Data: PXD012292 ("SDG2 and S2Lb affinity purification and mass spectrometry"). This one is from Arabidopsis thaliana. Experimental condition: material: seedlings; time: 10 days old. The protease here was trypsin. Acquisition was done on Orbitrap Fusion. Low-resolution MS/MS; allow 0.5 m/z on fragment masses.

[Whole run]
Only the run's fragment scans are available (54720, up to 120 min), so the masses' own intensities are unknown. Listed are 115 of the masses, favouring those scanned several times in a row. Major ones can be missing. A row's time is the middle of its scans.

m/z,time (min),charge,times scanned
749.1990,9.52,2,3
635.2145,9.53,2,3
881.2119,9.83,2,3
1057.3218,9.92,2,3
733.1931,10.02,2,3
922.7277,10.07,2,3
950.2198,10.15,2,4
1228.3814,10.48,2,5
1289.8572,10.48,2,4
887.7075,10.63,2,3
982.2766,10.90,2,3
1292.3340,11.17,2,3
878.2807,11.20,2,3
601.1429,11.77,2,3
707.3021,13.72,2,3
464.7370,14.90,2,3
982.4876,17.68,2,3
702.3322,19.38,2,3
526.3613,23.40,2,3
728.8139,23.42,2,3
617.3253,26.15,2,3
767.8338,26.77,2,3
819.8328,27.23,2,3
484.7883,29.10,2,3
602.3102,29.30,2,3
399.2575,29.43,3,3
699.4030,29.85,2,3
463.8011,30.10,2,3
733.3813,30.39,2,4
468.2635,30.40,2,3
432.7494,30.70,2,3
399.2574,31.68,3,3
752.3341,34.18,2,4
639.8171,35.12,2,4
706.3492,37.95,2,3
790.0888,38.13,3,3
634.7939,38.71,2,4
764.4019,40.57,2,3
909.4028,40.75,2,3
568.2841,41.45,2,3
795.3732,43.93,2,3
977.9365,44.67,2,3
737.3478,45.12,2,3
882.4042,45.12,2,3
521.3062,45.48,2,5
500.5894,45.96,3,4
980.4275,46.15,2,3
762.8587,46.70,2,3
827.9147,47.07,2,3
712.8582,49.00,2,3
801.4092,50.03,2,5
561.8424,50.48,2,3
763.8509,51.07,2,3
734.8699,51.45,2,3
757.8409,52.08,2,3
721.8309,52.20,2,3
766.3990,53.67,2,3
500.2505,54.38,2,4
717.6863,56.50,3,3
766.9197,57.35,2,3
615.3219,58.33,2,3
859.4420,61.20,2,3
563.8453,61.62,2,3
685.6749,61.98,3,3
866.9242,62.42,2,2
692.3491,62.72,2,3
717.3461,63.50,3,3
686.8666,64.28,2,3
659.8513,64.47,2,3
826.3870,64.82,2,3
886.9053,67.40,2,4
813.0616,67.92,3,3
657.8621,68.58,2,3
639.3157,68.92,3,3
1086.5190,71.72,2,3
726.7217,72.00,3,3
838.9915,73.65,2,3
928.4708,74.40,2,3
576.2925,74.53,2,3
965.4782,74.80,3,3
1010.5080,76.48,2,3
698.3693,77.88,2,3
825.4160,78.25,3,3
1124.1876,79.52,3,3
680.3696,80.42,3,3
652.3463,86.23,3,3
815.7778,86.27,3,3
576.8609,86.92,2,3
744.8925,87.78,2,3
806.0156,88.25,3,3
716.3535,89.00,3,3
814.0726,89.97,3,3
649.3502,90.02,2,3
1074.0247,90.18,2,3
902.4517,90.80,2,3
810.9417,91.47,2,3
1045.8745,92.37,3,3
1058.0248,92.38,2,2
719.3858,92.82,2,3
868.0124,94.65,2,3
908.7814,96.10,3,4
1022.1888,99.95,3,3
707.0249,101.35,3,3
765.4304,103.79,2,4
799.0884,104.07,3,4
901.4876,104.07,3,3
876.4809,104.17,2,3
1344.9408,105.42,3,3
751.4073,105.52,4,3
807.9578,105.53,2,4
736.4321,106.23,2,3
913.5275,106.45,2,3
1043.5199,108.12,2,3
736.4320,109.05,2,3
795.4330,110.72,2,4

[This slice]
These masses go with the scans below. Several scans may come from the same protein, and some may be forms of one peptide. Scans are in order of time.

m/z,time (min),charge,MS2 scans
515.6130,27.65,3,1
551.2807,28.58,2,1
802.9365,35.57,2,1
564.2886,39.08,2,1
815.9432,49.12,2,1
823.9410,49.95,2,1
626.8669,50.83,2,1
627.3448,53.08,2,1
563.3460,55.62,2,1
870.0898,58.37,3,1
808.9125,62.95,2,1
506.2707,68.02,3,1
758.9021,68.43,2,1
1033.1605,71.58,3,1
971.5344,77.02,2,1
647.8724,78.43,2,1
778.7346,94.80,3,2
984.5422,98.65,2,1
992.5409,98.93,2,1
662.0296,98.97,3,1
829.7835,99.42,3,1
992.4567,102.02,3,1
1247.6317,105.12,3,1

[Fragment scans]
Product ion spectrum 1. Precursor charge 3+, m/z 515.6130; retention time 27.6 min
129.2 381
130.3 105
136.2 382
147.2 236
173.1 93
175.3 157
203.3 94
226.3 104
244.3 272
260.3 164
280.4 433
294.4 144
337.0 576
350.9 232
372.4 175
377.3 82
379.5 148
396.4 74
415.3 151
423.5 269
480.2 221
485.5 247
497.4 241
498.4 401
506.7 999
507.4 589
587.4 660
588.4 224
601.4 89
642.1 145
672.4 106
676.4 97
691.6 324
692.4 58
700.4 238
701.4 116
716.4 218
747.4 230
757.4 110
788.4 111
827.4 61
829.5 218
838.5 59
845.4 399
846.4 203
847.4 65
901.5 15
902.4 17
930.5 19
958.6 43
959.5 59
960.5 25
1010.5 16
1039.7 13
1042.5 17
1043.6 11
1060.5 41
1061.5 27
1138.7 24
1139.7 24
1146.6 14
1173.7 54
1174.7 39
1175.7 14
Possible peptides:
1. KSQDKELQENVVK (55%)
2. NEGATLLTGGKAIGDK (5%)
3. another sequence or form (40%)
From: EDA5 (AXX17_At3g03010, A0A178V959), if the peptide is right
Marked peaks (first sequence): y1-H2O at 129.2; y1 at 147.2; b5²⁺ at 294.4; y7²⁺ or b7²⁺ at 415.3; y8²⁺ at 480.2; b5 at 587.4; y5 at 588.4; y6 or b6 at 716.4; y7 or b7 at 829.5; y8 at 958.6

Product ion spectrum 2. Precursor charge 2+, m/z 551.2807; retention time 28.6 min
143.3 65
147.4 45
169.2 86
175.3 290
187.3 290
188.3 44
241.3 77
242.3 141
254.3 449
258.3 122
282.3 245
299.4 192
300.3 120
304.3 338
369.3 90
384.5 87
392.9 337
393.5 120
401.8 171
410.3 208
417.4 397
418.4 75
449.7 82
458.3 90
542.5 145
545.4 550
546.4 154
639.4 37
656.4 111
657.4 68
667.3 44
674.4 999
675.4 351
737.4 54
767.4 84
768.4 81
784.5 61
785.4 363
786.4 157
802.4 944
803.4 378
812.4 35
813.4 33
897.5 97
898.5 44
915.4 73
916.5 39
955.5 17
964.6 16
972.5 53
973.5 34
Possible peptides:
1. EGIQEQLER (99%)
From: ATP synthase subunit alpha, chloroplastic (atpA, P56757)
Marked peaks: b2-H2O at 169.2; y1 at 175.3; b2 at 187.3; b3-H2O at 282.3; b3 at 300.3; y2 at 304.3; y6-H2O²⁺ at 392.9; y6²⁺ at 401.8; b4-H2O at 410.3; y3 at 417.4; y3 iso1 at 418.4; y7²⁺ at 458.3; precursor-H2O²⁺ at 542.5; y4 at 545.4; y4 iso1 at 546.4; y5-H2O at 656.4; b6-H2O at 667.3; y5 at 674.4; y5 iso1 at 675.4; y6-H2O at 784.5; y6 at 802.4; y6 iso1 at 803.4

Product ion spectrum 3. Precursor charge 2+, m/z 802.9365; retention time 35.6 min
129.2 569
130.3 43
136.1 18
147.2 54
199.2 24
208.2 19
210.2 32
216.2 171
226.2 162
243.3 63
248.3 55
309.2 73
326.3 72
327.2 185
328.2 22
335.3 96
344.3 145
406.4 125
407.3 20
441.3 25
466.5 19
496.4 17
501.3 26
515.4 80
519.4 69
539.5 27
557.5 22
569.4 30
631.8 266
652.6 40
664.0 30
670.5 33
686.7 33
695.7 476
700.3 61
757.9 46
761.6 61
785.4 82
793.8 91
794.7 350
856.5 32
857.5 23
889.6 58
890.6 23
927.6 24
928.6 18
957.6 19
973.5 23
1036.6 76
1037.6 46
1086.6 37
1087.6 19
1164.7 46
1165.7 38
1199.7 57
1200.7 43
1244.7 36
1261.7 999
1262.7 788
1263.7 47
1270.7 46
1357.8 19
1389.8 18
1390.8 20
Possible peptides:
1. TNKPQFQEIIASTK (99%)
From: ATP synthase subunit alpha, chloroplastic (atpA, P56757)
Marked peaks: y1-H2O at 129.2; y1 at 147.2; b2-NH3 at 199.2; b2 at 216.2; y2 at 248.3; b3-H2O at 326.3; b3-NH3 at 327.2; y3 at 335.3; b3 at 344.3; y4 at 406.4; y4 iso1 at 407.3; b4 at 441.3; y5-H2O at 501.3; y5 at 519.4; b5 at 569.4; y11²⁺ at 631.8; y12²⁺ at 695.7; y7 at 761.6; precursor-H2O²⁺ at 793.8; y8 at 889.6; y8 iso1 at 890.6; b8 at 973.5; y9 at 1036.6; y9 iso1 at 1037.6; b9 at 1086.6; b9 iso1 at 1087.6; y10 at 1164.7; y10 iso1 at 1165.7; b10 at 1199.7; b10 iso1 at 1200.7; y11-NH3 at 1244.7; y11 at 1261.7; y11 iso1 at 1262.7; b11 at 1270.7; b12 at 1357.8; y12 at 1389.8; y12 iso1 at 1390.8

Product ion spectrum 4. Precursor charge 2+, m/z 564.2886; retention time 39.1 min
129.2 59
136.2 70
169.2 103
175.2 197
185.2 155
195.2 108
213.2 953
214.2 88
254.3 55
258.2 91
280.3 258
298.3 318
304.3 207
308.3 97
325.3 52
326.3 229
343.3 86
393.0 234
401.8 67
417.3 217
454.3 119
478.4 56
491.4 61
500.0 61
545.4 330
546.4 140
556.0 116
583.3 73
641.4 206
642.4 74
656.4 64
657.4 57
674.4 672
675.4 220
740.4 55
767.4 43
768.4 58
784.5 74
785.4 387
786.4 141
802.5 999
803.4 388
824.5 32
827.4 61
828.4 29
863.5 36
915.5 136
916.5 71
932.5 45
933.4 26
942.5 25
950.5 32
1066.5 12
Against scan 2, the neutral mass is about 26.02 Da heavier. Recurring here: scan 2's y1, y2, y3, y4, y5, y6 and y6²⁺. Moved by the same mass: that scan's b2 to 213.2, b3 to 326.3.
Possible peptides:
1. [Delta:H(2)C(2)]-EGIQEQLER (80%)
2. another sequence or form (20%)
From: ATP synthase subunit alpha, chloroplastic (atpA, P56757), if the peptide is right
Marked peaks: y1 at 175.2; a2 at 185.2; b2-H2O at 195.2; b2 at 213.2; a3 at 298.3; y2 at 304.3; b3-H2O at 308.3; b3 at 326.3; y6-H2O²⁺ at 393.0; y6²⁺ at 401.8; y3 at 417.3; b4 at 454.3; y4 at 545.4; y4 iso1 at 546.4; b5 at 583.3; y5-H2O at 656.4; y5 at 674.4; y5 iso1 at 675.4; y6-H2O at 784.5; y6-NH3 at 785.4; y6-NH3 iso1 at 786.4; y6 at 802.5; y6 iso1 at 803.4; b7 at 824.5; y7 at 915.5; y7 iso1 at 916.5

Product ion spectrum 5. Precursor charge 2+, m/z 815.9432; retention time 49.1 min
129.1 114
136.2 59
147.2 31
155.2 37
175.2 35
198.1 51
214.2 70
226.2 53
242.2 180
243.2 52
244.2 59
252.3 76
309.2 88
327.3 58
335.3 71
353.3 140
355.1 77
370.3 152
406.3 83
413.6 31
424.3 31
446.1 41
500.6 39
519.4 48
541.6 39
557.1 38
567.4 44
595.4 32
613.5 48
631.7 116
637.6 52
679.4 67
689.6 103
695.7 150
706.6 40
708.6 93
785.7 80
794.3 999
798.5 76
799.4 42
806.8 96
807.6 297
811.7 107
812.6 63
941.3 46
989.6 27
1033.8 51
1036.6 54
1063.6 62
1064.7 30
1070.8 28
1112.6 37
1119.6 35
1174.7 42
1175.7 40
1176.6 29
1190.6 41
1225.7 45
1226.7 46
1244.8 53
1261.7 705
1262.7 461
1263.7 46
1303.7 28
Compared with scan 3, this peptide measures about 26.01 Da heavier. The peaks in common include scan 3's y1, y3, y4, y5, y9, y11, y11²⁺ and y12²⁺. Shifted by that mass: scan 3's b2 to 242.2, b3 to 370.3, b5 to 595.4, b9 to 1112.6, b10 to 1225.7.
Possible peptides:
1. [Delta:H(2)C(2)]-TNKPQFQEIIASTK (80%)
2. another sequence or form (20%)
From: ATP synthase subunit alpha, chloroplastic (atpA, P56757), if the peptide is right
Marked peaks: y1-H2O at 129.1; y1 at 147.2; a2 at 214.2; b2 at 242.2; y3 at 335.3; b3-NH3 at 353.3; b3 at 370.3; y4 at 406.3; y5 at 519.4; a5 at 567.4; b5 at 595.4; y11²⁺ at 631.7; y12²⁺ at 695.7; precursor-H2O²⁺ at 806.8; y9 at 1036.6; b9 at 1112.6; b10 at 1225.7; y11-NH3 at 1244.8; y11 at 1261.7; y11 iso1 at 1262.7

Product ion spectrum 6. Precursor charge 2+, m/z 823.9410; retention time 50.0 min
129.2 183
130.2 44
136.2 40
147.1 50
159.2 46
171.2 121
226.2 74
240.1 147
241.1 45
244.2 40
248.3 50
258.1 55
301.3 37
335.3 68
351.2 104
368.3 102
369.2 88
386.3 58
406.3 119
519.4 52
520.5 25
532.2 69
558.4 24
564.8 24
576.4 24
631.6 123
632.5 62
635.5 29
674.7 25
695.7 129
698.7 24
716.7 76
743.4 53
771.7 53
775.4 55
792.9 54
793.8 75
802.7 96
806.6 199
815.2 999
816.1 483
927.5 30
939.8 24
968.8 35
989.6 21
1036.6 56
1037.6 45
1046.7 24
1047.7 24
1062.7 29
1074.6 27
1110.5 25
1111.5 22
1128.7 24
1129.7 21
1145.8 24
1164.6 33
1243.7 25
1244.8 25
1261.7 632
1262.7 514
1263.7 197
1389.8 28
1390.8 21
Against scan 3, the neutral mass is about 42.01 Da heavier. Shared peaks include scan 3's y4, y5, y9, y10, y11, y11²⁺, y12 and y12²⁺. Moved by the same mass: that scan's b2 to 258.1, b3 to 386.3, b9 to 1128.7.
Possible peptides:
1. [Acetyl]-TNKPQFQEIIASTK (85%)
2. another sequence or form (15%)
From: ATP synthase subunit alpha, chloroplastic (atpA, P56757)
Marked peaks: y1-H2O at 129.2; y1 at 147.1; b2-H2O at 240.1; y2 at 248.3; b2 at 258.1; y3 at 335.3; b3-H2O at 368.3; b3 at 386.3; y4 at 406.3; y5 at 519.4; y11²⁺ at 631.6; y6 at 632.5; y12²⁺ at 695.7; precursor-H2O²⁺ at 815.2; y9 at 1036.6; y9 iso1 at 1037.6; b9-H2O at 1110.5; b9 at 1128.7; b9 iso1 at 1129.7; y10 at 1164.6; y11-H2O at 1243.7; y11 at 1261.7; y11 iso1 at 1262.7; y12 at 1389.8; y12 iso1 at 1390.8

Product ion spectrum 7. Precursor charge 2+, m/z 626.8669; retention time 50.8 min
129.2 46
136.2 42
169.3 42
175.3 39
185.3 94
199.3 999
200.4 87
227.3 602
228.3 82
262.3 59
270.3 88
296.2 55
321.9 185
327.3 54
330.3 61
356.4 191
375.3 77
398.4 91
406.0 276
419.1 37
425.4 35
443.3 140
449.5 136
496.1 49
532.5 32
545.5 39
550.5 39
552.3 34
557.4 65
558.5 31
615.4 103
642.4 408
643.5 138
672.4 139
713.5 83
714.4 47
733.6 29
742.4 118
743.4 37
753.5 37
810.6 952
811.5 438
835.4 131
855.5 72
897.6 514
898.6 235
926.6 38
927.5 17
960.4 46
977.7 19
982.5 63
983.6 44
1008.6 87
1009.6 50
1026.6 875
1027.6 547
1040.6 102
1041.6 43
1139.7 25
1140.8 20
Possible peptides:
1. LIESPAPGIISR (99%)
From: ATP synthase subunit alpha, chloroplastic (atpA, P56757)
Marked peaks: a2 at 199.3; b2 at 227.3; y2 at 262.3; y6²⁺ at 321.9; b3 at 356.4; y3 at 375.3; y8²⁺ at 406.0; b4-H2O at 425.4; b4 at 443.3; y9²⁺ at 449.5; y5 at 545.5; y6 at 642.4; y6 iso1 at 643.5; y7 at 713.5; y7 iso1 at 714.4; y8 at 810.6; y8 iso1 at 811.5; y9 at 897.6; y9 iso1 at 898.6; y10-H2O at 1008.6; y10 at 1026.6; y10 iso1 at 1027.6; y11 at 1139.7; y11 iso1 at 1140.8

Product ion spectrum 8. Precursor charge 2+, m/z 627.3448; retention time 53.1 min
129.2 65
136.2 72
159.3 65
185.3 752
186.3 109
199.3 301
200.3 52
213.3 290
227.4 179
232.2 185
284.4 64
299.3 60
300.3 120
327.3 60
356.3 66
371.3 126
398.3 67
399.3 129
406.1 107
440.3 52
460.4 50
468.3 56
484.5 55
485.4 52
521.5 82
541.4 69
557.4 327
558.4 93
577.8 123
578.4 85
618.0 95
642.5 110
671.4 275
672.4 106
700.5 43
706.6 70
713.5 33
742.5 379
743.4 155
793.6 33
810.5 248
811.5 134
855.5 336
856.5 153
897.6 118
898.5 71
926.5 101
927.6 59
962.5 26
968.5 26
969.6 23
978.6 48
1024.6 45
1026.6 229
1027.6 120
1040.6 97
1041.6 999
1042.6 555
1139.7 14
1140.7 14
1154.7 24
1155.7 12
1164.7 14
Possible peptides:
1. VIN[Deamidated]ALANPIDGR (65%)
2. VINALAN[Deamidated]PIDGR (20%)
3. another sequence or form (15%)
From: ATP synthase subunit alpha, chloroplastic (atpA, P56757)
Marked peaks (first sequence): a2 at 185.3; b2 at 213.3; y2 at 232.2; a3 at 300.3; y6-H2O²⁺ at 327.3; a4 at 371.3; b4 at 399.3; y4 at 460.4; a5 at 484.5; y10²⁺ at 521.5; y5 at 557.4; y5 iso1 at 558.4; y11²⁺ at 577.8; y6 at 671.4; y6 iso1 at 672.4; y7 at 742.5; y7 iso1 at 743.4; y8 at 855.5; y8 iso1 at 856.5; y9 at 926.5; y9 iso1 at 927.6; y10-NH3 at 1024.6; y10 at 1041.6; y10 iso1 at 1042.6; y11 at 1154.7; y11 iso1 at 1155.7

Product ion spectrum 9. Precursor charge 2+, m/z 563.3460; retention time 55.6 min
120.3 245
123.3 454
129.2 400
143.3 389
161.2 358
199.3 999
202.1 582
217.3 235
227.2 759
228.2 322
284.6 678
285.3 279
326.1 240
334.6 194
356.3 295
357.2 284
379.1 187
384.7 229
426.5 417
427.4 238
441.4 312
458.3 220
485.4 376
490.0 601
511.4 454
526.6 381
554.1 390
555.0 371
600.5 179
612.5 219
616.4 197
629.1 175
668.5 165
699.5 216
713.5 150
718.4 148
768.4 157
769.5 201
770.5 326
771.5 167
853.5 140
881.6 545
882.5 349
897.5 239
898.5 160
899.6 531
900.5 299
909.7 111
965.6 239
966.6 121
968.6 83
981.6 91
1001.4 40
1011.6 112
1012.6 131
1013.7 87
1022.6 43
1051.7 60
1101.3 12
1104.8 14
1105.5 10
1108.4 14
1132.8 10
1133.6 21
Possible peptides:
1. ILEALKTPVAA (99%)
From: Chloroplast stem-loop binding protein of 41 kDa a, chloroplastic (CSP41A, Q9LYA9)
Marked peaks: y2 at 161.2; a2 at 199.3; b2 at 227.2; b3 at 356.3; y4 at 357.2; y5 at 458.3; precursor-H2O²⁺ at 554.1; b6 at 668.5; y7 at 699.5; b7 at 769.5; y8 at 770.5; y8 iso1 at 771.5; y9 at 899.6; y9 iso1 at 900.5; b9 at 965.6; b9 iso1 at 966.6; y10 at 1012.6; y10 iso1 at 1013.7

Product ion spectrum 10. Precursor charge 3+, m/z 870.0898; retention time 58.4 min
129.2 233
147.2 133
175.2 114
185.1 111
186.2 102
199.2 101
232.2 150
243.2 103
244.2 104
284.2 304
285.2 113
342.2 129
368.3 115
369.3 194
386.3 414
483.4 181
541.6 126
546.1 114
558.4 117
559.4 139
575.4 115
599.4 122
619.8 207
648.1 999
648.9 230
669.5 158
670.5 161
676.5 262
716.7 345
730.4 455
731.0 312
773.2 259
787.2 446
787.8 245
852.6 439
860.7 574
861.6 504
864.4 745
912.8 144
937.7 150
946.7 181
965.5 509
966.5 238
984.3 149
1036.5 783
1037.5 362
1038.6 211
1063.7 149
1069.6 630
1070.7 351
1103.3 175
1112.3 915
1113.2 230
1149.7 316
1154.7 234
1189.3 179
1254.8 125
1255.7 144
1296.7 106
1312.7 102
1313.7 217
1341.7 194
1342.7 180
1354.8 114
Possible peptides:
1. FTHPEDKEVATGFIAFTNSFHGR (99%)
From: Acetylornithine aminotransferase, chloroplastic/mitochondrial (WIN1, Q9M8M7)
Marked peaks: y1 at 175.2; y2 at 232.2; b3-H2O at 368.3; y3 at 369.3; b3 at 386.3; b4 or y8²⁺ at 483.4; y10²⁺ at 575.4; b12-H2O²⁺ at 648.1; b13²⁺ at 730.4; b14²⁺ at 787.2; precursor-H2O³⁺ at 864.4; b17-H2O²⁺ at 937.7; b17²⁺ at 946.7; y8 at 965.5; b8 at 984.3; y9 at 1036.5; y9 iso1 at 1037.5; y19²⁺ at 1063.7; y20-H2O²⁺ at 1103.3; y20²⁺ at 1112.3; y10 at 1149.7; b10 at 1154.7; b21²⁺ at 1189.3; b11 at 1255.7; y11 at 1296.7; b12 at 1312.7

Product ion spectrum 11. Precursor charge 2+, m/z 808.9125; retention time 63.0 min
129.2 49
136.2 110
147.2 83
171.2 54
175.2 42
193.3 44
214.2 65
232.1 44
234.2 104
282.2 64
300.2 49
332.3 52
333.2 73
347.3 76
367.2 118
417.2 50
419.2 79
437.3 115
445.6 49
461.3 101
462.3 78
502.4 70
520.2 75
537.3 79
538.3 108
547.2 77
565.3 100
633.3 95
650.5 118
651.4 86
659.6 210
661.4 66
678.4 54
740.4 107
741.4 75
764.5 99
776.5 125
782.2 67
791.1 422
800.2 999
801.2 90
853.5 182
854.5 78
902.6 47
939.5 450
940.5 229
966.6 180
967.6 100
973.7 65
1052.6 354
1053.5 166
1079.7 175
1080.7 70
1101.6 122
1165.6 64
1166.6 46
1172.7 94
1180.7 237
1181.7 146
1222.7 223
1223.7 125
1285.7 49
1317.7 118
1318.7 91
Possible peptides:
1. [Acetyl]-EQHTLIIYDDLSK (65%)
2. another sequence or form (35%)
From: ATP synthase subunit alpha, chloroplastic (atpA, P56757), if the peptide is right
Marked peaks: y1-H2O at 129.2; imm Y at 136.2; y1 at 147.2; y2 at 234.2; b2-H2O at 282.2; b2 at 300.2; y3 at 347.3; b3-H2O at 419.2; b3 at 437.3; y4 at 462.3; b4-H2O at 520.2; b4 at 538.3; b5-H2O at 633.3; y11-H2O²⁺ at 650.5; b5 at 651.4; y11²⁺ at 659.6; y6 at 740.4; b6 at 764.5; precursor-H2O²⁺ at 800.2; y7 at 853.5; y7 iso1 at 854.5; y8 at 966.6; y8 iso1 at 967.6; y9 at 1079.7; y9 iso1 at 1080.7; y10 at 1180.7; y10 iso1 at 1181.7; y11 at 1317.7; y11 iso1 at 1318.7

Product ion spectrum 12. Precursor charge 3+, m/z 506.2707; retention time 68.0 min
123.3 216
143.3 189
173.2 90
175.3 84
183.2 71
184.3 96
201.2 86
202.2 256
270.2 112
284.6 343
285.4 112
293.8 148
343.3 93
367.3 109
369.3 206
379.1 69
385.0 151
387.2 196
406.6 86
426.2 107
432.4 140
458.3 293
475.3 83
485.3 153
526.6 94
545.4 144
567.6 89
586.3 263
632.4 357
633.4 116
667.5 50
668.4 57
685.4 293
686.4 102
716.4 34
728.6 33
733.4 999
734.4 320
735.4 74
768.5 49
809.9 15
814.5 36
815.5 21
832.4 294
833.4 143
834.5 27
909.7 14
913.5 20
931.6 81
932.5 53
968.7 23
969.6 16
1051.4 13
Possible peptides:
1. [Acetyl]-ASSVAQVVTSLQER (85%)
2. another sequence or form (15%)
From: ATP synthase subunit alpha, chloroplastic (atpA, P56757)
Marked peaks: a2 at 173.2; y1 at 175.3; b2-H2O at 183.2; b2 at 201.2; b3-H2O at 270.2; b6²⁺ at 293.8; b7²⁺ at 343.3; y6²⁺ at 367.3; b4-H2O at 369.3; b4 at 387.2; y3 at 432.4; b5 at 458.3; y4 at 545.4; b6 at 586.3; y5 at 632.4; y5 iso1 at 633.4; b7-H2O at 667.5; b7-NH3 at 668.4; b7 at 685.4; b7 iso1 at 686.4; y6-NH3 at 716.4; y6 at 733.4; y6 iso1 at 734.4; y7-H2O at 814.5; y7 at 832.4; y7 iso1 at 833.4; y8 at 931.6; y8 iso1 at 932.5

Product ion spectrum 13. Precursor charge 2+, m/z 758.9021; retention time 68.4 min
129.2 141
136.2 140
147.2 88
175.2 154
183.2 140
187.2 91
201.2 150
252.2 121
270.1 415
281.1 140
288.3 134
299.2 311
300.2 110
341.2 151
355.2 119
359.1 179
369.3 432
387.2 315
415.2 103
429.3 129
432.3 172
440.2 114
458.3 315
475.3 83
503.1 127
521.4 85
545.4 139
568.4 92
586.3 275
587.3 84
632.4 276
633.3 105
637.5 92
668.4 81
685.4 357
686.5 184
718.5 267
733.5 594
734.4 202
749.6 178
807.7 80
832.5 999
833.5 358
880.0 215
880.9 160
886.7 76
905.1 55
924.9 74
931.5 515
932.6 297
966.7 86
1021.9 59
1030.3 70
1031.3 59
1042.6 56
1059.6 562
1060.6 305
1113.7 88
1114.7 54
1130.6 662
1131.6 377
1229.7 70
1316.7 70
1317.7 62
Same neutral mass as scan 12, at another charge and at about the same time. Recurring here: that scan's b7, y1, y3, y4, y5, y6, y7 and y8.
Possible peptides:
1. [Acetyl]-ASSVAQVVTSLQER (80%)
2. another sequence or form (20%)
From: ATP synthase subunit alpha, chloroplastic (atpA, P56757), if the peptide is right
Marked peaks: y1 at 175.2; b2-H2O at 183.2; b2 at 201.2; b3-H2O at 270.1; b3 at 288.3; b4-H2O at 369.3; b4 at 387.2; y3-NH3 at 415.2; y3 at 432.3; b5-H2O at 440.2; b5 at 458.3; y4 at 545.4; b6-H2O at 568.4; b6 at 586.3; b6 iso1 at 587.3; y5 at 632.4; y5 iso1 at 633.3; b7-NH3 at 668.4; b7 at 685.4; b7 iso1 at 686.5; y6 at 733.5; y6 iso1 at 734.4; y7 at 832.5; y7 iso1 at 833.5; y8 at 931.5; y8 iso1 at 932.6; y9-NH3 at 1042.6; y9 at 1059.6; y9 iso1 at 1060.6; y10-NH3 at 1113.7; y10-NH3 iso1 at 1114.7; y10 at 1130.6; y10 iso1 at 1131.6; y11 at 1229.7; y12 at 1316.7; y12 iso1 at 1317.7

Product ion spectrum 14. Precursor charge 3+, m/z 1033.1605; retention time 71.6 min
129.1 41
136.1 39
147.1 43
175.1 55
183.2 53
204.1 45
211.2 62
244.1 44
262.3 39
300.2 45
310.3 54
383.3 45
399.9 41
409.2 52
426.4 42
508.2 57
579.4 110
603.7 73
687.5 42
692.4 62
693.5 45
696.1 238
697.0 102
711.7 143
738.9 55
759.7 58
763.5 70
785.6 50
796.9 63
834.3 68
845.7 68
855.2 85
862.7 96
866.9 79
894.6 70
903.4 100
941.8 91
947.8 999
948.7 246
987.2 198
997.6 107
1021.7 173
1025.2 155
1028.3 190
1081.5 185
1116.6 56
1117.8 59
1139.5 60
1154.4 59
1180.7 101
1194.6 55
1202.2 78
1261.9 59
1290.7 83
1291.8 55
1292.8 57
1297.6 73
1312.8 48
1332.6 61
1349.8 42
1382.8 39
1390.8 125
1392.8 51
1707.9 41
Possible peptides:
1. VAETINYGDHGSTFAGSPLVC[Carbamidomethyl]SAAIAVM[Oxidation]DK (99%)
From: Acetylornithine aminotransferase, chloroplastic/mitochondrial (WIN1, Q9M8M7)
Marked peaks: y1-H2O at 129.1; imm Y at 136.1; y1 at 147.1; y2-H2O at 244.1; y2 at 262.3; b3 at 300.2; b4-H2O at 383.3; y3 at 409.2; y4 at 508.2; y5 at 579.4; y6 at 692.4; y13²⁺ at 696.1; y7 at 763.5; y8 at 834.3; b18²⁺ or y9-H2O at 903.4; y10 at 1081.5; y22-H2O²⁺ at 1116.6; b11-H2O at 1139.5; y23²⁺ at 1154.4; y11 at 1180.7; b24-H2O²⁺ at 1194.6; y25²⁺ at 1292.8; y13 at 1390.8; b17 at 1707.9

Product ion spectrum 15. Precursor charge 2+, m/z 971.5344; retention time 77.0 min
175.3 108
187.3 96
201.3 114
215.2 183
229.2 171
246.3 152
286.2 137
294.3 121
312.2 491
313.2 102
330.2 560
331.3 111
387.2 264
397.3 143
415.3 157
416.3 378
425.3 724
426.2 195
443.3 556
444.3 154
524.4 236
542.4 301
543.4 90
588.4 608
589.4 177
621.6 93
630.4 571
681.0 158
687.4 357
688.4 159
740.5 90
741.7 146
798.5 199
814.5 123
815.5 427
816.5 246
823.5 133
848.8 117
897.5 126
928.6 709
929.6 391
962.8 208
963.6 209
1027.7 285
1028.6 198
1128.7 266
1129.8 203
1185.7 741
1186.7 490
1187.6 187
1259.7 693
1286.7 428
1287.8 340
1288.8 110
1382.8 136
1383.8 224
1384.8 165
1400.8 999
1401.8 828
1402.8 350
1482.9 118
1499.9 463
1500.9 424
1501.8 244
Possible peptides:
1. EVTIVNTGTVLQVGDGIAR (99%)
From: ATP synthase subunit alpha, chloroplastic (atpA, P56757)
Marked peaks: y1 at 175.3; a2 at 201.3; b2 at 229.2; y2 at 246.3; b3-H2O at 312.2; b3 at 330.2; a4 at 415.3; y4 at 416.3; b4-H2O at 425.3; b4-H2O iso1 at 426.2; b4 at 443.3; b4 iso1 at 444.3; b5-H2O at 524.4; b5 at 542.4; b5 iso1 at 543.4; y6 at 588.4; y6 iso1 at 589.4; y7 at 687.4; y7 iso1 at 688.4; b7-NH3 at 740.5; y8-NH3 at 798.5; b8 at 814.5; y8 at 815.5; y8 iso1 at 816.5; b9-H2O at 897.5; y9 at 928.6; y9 iso1 at 929.6; precursor-H2O²⁺ at 962.8; y10 at 1027.7; y10 iso1 at 1028.6; y11 at 1128.7; y11 iso1 at 1129.8; y12 at 1185.7; y12 iso1 at 1186.7; y13 at 1286.7; y13 iso1 at 1287.8; y14-H2O at 1382.8; y14-NH3 at 1383.8; y14-NH3 iso1 at 1384.8; y14 at 1400.8; y14 iso1 at 1401.8; y15-NH3 at 1482.9; y15 at 1499.9; y15 iso1 at 1500.9

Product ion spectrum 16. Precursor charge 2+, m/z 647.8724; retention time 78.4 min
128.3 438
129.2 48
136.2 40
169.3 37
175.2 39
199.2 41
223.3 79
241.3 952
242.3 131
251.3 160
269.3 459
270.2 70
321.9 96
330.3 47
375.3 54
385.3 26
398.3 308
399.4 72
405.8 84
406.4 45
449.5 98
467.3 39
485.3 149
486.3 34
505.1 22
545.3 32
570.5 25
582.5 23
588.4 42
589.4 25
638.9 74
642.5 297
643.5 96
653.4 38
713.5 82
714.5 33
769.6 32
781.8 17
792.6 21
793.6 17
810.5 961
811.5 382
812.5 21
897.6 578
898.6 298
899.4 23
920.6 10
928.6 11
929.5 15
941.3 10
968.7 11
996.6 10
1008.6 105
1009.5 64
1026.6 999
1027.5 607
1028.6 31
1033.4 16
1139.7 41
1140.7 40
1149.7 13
Compared with scan 7, this peptide measures about 42.01 Da heavier. The peaks in common include scan 7's y6²⁺, y7, y8, y8²⁺, y9, y9²⁺, y10 and y11. Shifted by that mass: that scan's b2 to 269.3, b3 to 398.3, b4 to 485.3.
Possible peptides:
1. [Acetyl]-LIESPAPGIISR (80%)
2. another sequence or form (20%)
From: ATP synthase subunit alpha, chloroplastic (atpA, P56757), if the peptide is right
Marked peaks: a1 at 128.3; y1 at 175.2; a2 at 241.3; b2-H2O at 251.3; b2 at 269.3; y6²⁺ at 321.9; y3 at 375.3; b3 at 398.3; b3 iso1 at 399.4; y8²⁺ at 405.8; y9²⁺ at 449.5; b4-H2O at 467.3; b4 at 485.3; b4 iso1 at 486.3; y11²⁺ at 570.5; b5 at 582.5; precursor-H2O²⁺ at 638.9; y6 at 642.5; y6 iso1 at 643.5; b6 at 653.4; y7 at 713.5; y7 iso1 at 714.5; y8-H2O at 792.6; y8 at 810.5; y8 iso1 at 811.5; y9 at 897.6; y9 iso1 at 898.6; b9 at 920.6; y10-H2O at 1008.6; y10 at 1026.6; y10 iso1 at 1027.5; y11 at 1139.7

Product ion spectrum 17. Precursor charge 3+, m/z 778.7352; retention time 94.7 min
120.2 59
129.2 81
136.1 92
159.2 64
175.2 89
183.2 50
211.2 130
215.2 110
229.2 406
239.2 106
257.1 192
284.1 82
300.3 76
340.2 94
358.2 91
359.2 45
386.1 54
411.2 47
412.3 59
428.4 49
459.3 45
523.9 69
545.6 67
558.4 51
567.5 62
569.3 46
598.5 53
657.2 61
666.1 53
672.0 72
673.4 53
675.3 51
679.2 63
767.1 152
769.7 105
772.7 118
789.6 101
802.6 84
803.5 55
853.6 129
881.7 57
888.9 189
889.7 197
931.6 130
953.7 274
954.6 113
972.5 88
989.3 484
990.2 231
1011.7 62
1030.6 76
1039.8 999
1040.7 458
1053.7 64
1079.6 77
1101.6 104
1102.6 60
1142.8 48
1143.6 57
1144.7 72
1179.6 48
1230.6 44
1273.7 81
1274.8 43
Possible peptides:
1. [Acetyl]-TLTAEAESFLKEGIQEQLER (85%)
2. another sequence or form (15%)
From: ATP synthase subunit alpha, chloroplastic (atpA, P56757)
Marked peaks: imm F at 120.2; b2²⁺ at 129.2; y1 at 175.2; b4²⁺ at 215.2; a2 at 229.2; b2-H2O at 239.2; b2 at 257.1; b3-H2O at 340.2; b3 at 358.2; b4-H2O at 411.2; b5 at 558.4; y11²⁺ at 672.0; b14²⁺ at 767.1; precursor-H2O³⁺ at 772.7; y6 at 802.6; y6 iso1 at 803.5; y14²⁺ at 853.6; y15²⁺ at 888.9; y16²⁺ at 953.7; y8 at 972.5; y17²⁺ at 989.3; y18-H2O²⁺ at 1030.6; y18²⁺ at 1039.8; y9 at 1101.6; y9 iso1 at 1102.6

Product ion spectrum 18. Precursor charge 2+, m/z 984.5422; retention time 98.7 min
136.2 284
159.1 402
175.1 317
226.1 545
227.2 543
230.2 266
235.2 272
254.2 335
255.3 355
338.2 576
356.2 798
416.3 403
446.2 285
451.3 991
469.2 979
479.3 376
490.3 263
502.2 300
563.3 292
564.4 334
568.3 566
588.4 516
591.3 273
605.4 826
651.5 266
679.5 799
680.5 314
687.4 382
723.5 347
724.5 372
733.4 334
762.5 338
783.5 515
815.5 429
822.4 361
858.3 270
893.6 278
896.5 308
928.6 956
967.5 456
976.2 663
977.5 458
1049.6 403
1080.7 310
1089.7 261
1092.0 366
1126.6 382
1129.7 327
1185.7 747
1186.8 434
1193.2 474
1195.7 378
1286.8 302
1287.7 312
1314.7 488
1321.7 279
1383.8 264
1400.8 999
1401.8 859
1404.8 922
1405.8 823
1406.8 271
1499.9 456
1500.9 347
Relative to scan 15, the neutral mass is about 26.02 Da heavier. Recurring here: scan 15's y6, y7, y8, y9, y12, y13, y14 and y15. Shifted by that mass: scan 15's b3 to 356.2, b4 to 469.2, b5 to 568.3.
Possible peptides:
1. [Delta:H(2)C(2)]-EVTIVNTGTVLQVGDGIAR (90%)
From: ATP synthase subunit alpha, chloroplastic (atpA, P56757)
Marked peaks: y1 at 175.1; b3-H2O at 338.2; b3 at 356.2; y4 at 416.3; b4-H2O at 451.3; b4 at 469.2; b5 at 568.3; y6 at 588.4; y7 at 687.4; b7 at 783.5; y8 at 815.5; b8-H2O at 822.4; y9 at 928.6; y12 at 1185.7; y12 iso1 at 1186.8; y13 at 1286.8; y14-NH3 at 1383.8; y14 at 1400.8; y14 iso1 at 1401.8; y15 at 1499.9; y15 iso1 at 1500.9

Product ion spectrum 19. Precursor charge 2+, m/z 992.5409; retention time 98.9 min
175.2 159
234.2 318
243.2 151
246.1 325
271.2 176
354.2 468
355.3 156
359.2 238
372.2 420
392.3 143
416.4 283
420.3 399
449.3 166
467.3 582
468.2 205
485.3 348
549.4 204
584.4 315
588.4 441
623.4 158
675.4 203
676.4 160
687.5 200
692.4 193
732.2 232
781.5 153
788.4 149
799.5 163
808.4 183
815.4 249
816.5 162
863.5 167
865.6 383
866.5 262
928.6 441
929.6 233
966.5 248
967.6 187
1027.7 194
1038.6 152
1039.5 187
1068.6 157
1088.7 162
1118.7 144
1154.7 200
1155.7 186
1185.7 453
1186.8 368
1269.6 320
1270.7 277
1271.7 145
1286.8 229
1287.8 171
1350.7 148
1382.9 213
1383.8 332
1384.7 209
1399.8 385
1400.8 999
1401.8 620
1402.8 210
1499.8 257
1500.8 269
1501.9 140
Compared with scan 15, the neutral mass is about 42.01 Da heavier. The peaks in common include that scan's y7, y8, y9, y10, y12, y13, y14 and y15. Moved by the same mass: scan 15's b2 to 271.2, b3 to 372.2, b4 to 485.3, b5 to 584.4.
Possible peptides:
1. [Acetyl]-EVTIVNTGTVLQVGDGIAR (85%)
2. another sequence or form (15%)
From: ATP synthase subunit alpha, chloroplastic (atpA, P56757)
Marked peaks: y1 at 175.2; a2 at 243.2; y2 at 246.1; b2 at 271.2; b3-H2O at 354.2; b3-H2O iso1 at 355.3; y3 at 359.2; b3 at 372.2; y4 at 416.4; b4-H2O at 467.3; b4-H2O iso1 at 468.2; b4 at 485.3; b5 at 584.4; y6 at 588.4; y7 at 687.5; b7-H2O at 781.5; b7 at 799.5; y8 at 815.4; y8 iso1 at 816.5; y9 at 928.6; y9 iso1 at 929.6; y10 at 1027.7; b10-H2O at 1038.6; b10-NH3 at 1039.5; y12 at 1185.7; y12 iso1 at 1186.8; y13 at 1286.8; y13 iso1 at 1287.8; y14-H2O at 1382.9; y14-NH3 at 1383.8; y14-NH3 iso1 at 1384.7; y14 at 1400.8; y14 iso1 at 1401.8; y15 at 1499.8; y15 iso1 at 1500.8

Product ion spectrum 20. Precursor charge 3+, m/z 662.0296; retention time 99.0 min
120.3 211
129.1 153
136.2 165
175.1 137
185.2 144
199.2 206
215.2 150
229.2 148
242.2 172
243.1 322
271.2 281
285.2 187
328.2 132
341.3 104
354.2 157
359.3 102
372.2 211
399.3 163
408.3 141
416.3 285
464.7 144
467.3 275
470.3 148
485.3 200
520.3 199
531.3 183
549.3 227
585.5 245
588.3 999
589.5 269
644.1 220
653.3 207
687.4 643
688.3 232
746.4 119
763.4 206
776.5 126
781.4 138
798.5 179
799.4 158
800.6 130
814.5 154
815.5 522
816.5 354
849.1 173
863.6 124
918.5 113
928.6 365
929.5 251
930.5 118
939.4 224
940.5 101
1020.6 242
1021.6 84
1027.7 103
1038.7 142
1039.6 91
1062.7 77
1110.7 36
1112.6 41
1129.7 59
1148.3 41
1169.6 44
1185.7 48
The same neutral mass as scan 19, at another charge and at about the same time. Recurring here: scan 19's y3, y4, y6, y7, y8, y9, y10 and y12.
Possible peptides:
1. [Acetyl]-EVTIVNTGTVLQVGDGIAR (75%)
2. another sequence or form (25%)
From: ATP synthase subunit alpha, chloroplastic (atpA, P56757), if the peptide is right
Marked peaks: y1 at 175.1; y2-NH3 at 229.2; a2 at 243.1; b2 at 271.2; y3-H2O at 341.3; b3-H2O at 354.2; y3 at 359.3; b3 at 372.2; y4-NH3 at 399.3; y8²⁺ at 408.3; y4 at 416.3; y9²⁺ at 464.7; b4-H2O at 467.3; b9-H2O²⁺ at 470.3; b4 at 485.3; y5 at 531.3; b11²⁺ at 585.5; y6 at 588.3; y6 iso1 at 589.5; y13²⁺ at 644.1; y7 at 687.4; y7 iso1 at 688.3; b7-H2O at 781.4; y8 at 815.5; y8 iso1 at 816.5; y9 at 928.6; y9 iso1 at 929.5; y10 at 1027.7; y11-H2O at 1110.7; b11 at 1169.6; y12 at 1185.7

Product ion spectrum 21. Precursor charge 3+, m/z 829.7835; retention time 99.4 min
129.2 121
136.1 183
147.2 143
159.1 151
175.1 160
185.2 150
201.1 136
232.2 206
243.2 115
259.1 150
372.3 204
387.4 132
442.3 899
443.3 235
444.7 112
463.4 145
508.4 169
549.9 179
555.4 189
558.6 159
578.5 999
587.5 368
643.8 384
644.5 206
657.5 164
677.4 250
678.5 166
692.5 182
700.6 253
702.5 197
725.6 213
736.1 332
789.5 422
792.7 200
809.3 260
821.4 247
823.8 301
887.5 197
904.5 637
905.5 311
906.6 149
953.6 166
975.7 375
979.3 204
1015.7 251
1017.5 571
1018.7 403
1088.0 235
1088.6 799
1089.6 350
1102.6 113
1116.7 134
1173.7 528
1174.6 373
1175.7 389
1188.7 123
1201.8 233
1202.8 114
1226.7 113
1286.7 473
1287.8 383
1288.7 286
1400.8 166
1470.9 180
Possible peptides:
1. [Acetyl]-RSVYEPLQTGLIAIDSM[Oxidation]IPIGR (30%)
2. another sequence or form (70%)
From: ATP synthase subunit alpha, chloroplastic (atpA, P56757), if the peptide is right
Marked peaks: imm Y at 136.1; y1 at 175.1; y2 at 232.2; y4 at 442.3; y4 iso1 at 443.3; b8²⁺ at 508.4; y5 at 555.4; b10²⁺ at 587.5; b11²⁺ at 643.8; b5 at 677.4; b12²⁺ at 700.6; y6 at 702.5; b13²⁺ at 736.1; y7 at 789.5; b14²⁺ at 792.7; precursor-H2O³⁺ at 823.8; b7 at 887.5; y8 at 904.5; y8 iso1 at 905.5; b8 at 1015.7; y9 at 1017.5; y9 iso1 at 1018.7; y10 at 1088.6; y10 iso1 at 1089.6; b9 at 1116.7; b10 at 1173.7; b10 iso1 at 1174.6; y11 at 1201.8; y11 iso1 at 1202.8; b11 at 1286.7; b11 iso1 at 1287.8; b13 at 1470.9

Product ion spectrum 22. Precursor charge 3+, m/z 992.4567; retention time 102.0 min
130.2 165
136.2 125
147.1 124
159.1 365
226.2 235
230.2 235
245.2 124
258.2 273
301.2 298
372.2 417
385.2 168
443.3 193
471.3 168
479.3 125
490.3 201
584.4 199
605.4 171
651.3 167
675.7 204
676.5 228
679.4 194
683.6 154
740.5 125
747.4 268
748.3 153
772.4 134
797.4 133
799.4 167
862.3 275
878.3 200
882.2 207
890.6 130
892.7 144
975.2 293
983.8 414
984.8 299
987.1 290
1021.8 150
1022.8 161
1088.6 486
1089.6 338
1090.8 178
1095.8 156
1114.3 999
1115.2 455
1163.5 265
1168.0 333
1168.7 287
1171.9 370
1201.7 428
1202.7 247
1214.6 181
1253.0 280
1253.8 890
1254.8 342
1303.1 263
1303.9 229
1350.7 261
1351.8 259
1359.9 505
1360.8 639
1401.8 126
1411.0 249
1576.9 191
Possible peptides:
1. WANVYDPDDHWPEPAEYTDMIGLLK (99%)
From: Photosynthetic NDH subunit of subcomplex B 1, chloroplastic (PNSB1, Q9S9N6)
Marked peaks: imm Y at 136.2; y1 at 147.1; imm W at 159.1; a2 at 230.2; b2 at 258.2; b3 at 372.2; a4 at 443.3; b4 at 471.3; y7-NH3 at 772.4; b14²⁺ at 862.3; y15²⁺ at 882.2; y8 at 890.6; y19²⁺ at 1114.3; y20²⁺ at 1171.9; y21²⁺ at 1253.0; y11 at 1253.8; y11 iso1 at 1254.8; y22²⁺ at 1303.1; y12 at 1350.7; y12 iso1 at 1351.8; y23²⁺ at 1359.9; y14 at 1576.9

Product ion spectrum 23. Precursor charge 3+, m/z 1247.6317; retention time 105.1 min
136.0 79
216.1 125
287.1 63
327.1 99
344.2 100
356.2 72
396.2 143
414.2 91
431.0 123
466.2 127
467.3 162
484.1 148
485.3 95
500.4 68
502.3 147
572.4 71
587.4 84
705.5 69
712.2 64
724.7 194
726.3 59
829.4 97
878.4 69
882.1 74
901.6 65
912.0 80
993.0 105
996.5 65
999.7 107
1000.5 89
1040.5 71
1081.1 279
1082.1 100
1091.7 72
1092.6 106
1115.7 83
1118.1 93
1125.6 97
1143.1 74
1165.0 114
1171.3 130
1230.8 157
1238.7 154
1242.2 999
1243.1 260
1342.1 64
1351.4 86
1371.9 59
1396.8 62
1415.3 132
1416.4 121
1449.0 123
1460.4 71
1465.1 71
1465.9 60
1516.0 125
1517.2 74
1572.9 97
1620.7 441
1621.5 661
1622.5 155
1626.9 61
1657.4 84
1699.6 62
Possible peptides:
1. QSQSAPLTVEEQIMTIYTGTN[Deamidated]GYLDGLEIGQVRK (65%)
2. another sequence or form (35%)
From: ATP synthase subunit alpha, chloroplastic (atpA, P56757), if the peptide is right
Marked peaks: imm Y at 136.0; b2 at 216.1; b3-NH3 at 327.1; b3 at 344.2; b4-NH3 at 414.2; b4 at 431.0; b5-H2O at 484.1; y9²⁺ at 500.4; b5 at 502.3; y5 at 587.4; b7 at 712.2; y13²⁺ at 724.7; y7 at 829.4; y18²⁺ at 993.0; y9 at 999.7; y19-H2O²⁺ at 1040.5; b25²⁺ at 1371.9; y25²⁺ at 1415.3; y26²⁺ at 1465.1; y29²⁺ at 1620.7; b15-NH3 at 1626.9; y31²⁺ at 1699.6

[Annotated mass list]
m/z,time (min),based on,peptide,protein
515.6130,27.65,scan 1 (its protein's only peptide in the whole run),KSQDKELQENVVK (uncertain),"EDA5 (A0A178V959), if the peptide is right (rests on one peptide)"
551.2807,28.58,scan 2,EGIQEQLER,atpA
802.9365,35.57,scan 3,TNKPQFQEIIASTK,atpA
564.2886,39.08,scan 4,[Delta:H(2)C(2)]-EGIQEQLER (uncertain),"atpA, if the peptide is right"
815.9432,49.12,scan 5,[Delta:H(2)C(2)]-TNKPQFQEIIASTK (uncertain),"atpA, if the peptide is right"
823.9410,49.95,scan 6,[Acetyl]-TNKPQFQEIIASTK,atpA
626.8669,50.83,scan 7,LIESPAPGIISR,atpA
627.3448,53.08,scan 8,VIN[Deamidated]ALANPIDGR (site uncertain),atpA
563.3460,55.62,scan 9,ILEALKTPVAA,CSP41A
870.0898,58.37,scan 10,FTHPEDKEVATGFIAFTNSFHGR,WIN1
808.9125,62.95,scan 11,[Acetyl]-EQHTLIIYDDLSK (uncertain),"atpA, if the peptide is right"
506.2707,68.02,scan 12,[Acetyl]-ASSVAQVVTSLQER,atpA
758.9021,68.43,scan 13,[Acetyl]-ASSVAQVVTSLQER (uncertain),"atpA, if the peptide is right"
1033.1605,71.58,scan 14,VAETINYGDHGSTFAGSPLVC[Carbamidomethyl]SAAIAVM[Oxidation]DK,WIN1
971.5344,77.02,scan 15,EVTIVNTGTVLQVGDGIAR,atpA
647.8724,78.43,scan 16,[Acetyl]-LIESPAPGIISR (uncertain),"atpA, if the peptide is right"
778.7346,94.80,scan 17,[Acetyl]-TLTAEAESFLKEGIQEQLER,atpA
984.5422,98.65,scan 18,[Delta:H(2)C(2)]-EVTIVNTGTVLQVGDGIAR,atpA
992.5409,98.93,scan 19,[Acetyl]-EVTIVNTGTVLQVGDGIAR,atpA
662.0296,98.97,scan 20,[Acetyl]-EVTIVNTGTVLQVGDGIAR (uncertain),"atpA, if the peptide is right"
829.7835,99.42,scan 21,[Acetyl]-RSVYEPLQTGLIAIDSM[Oxidation]IPIGR (only a guess),"atpA, if the peptide is right"
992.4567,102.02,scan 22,WANVYDPDDHWPEPAEYTDMIGLLK,PNSB1
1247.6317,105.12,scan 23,QSQSAPLTVEEQIMTIYTGTN[Deamidated]GYLDGLEIGQVRK (uncertain),"atpA, if the peptide is right"

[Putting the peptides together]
- Scans 2, 3, 6, 7, 8, 12, 15, 17, 18 and 19: 7 peptides of ATP synthase subunit alpha, chloroplastic (atpA, P56757). These scans cover residues 23-41, 108-119, 129-140, 203-216 and 467-500 of its 507 residues. Scans 4, 5, 11, 13, 16, 20, 21 and 23 may belong here too.
- Scans 10 and 14: 2 peptides of Acetylornithine aminotransferase, chloroplastic/mitochondrial (WIN1, Q9M8M7). These scans cover residues 177-199 and 328-357 of its 457 residues.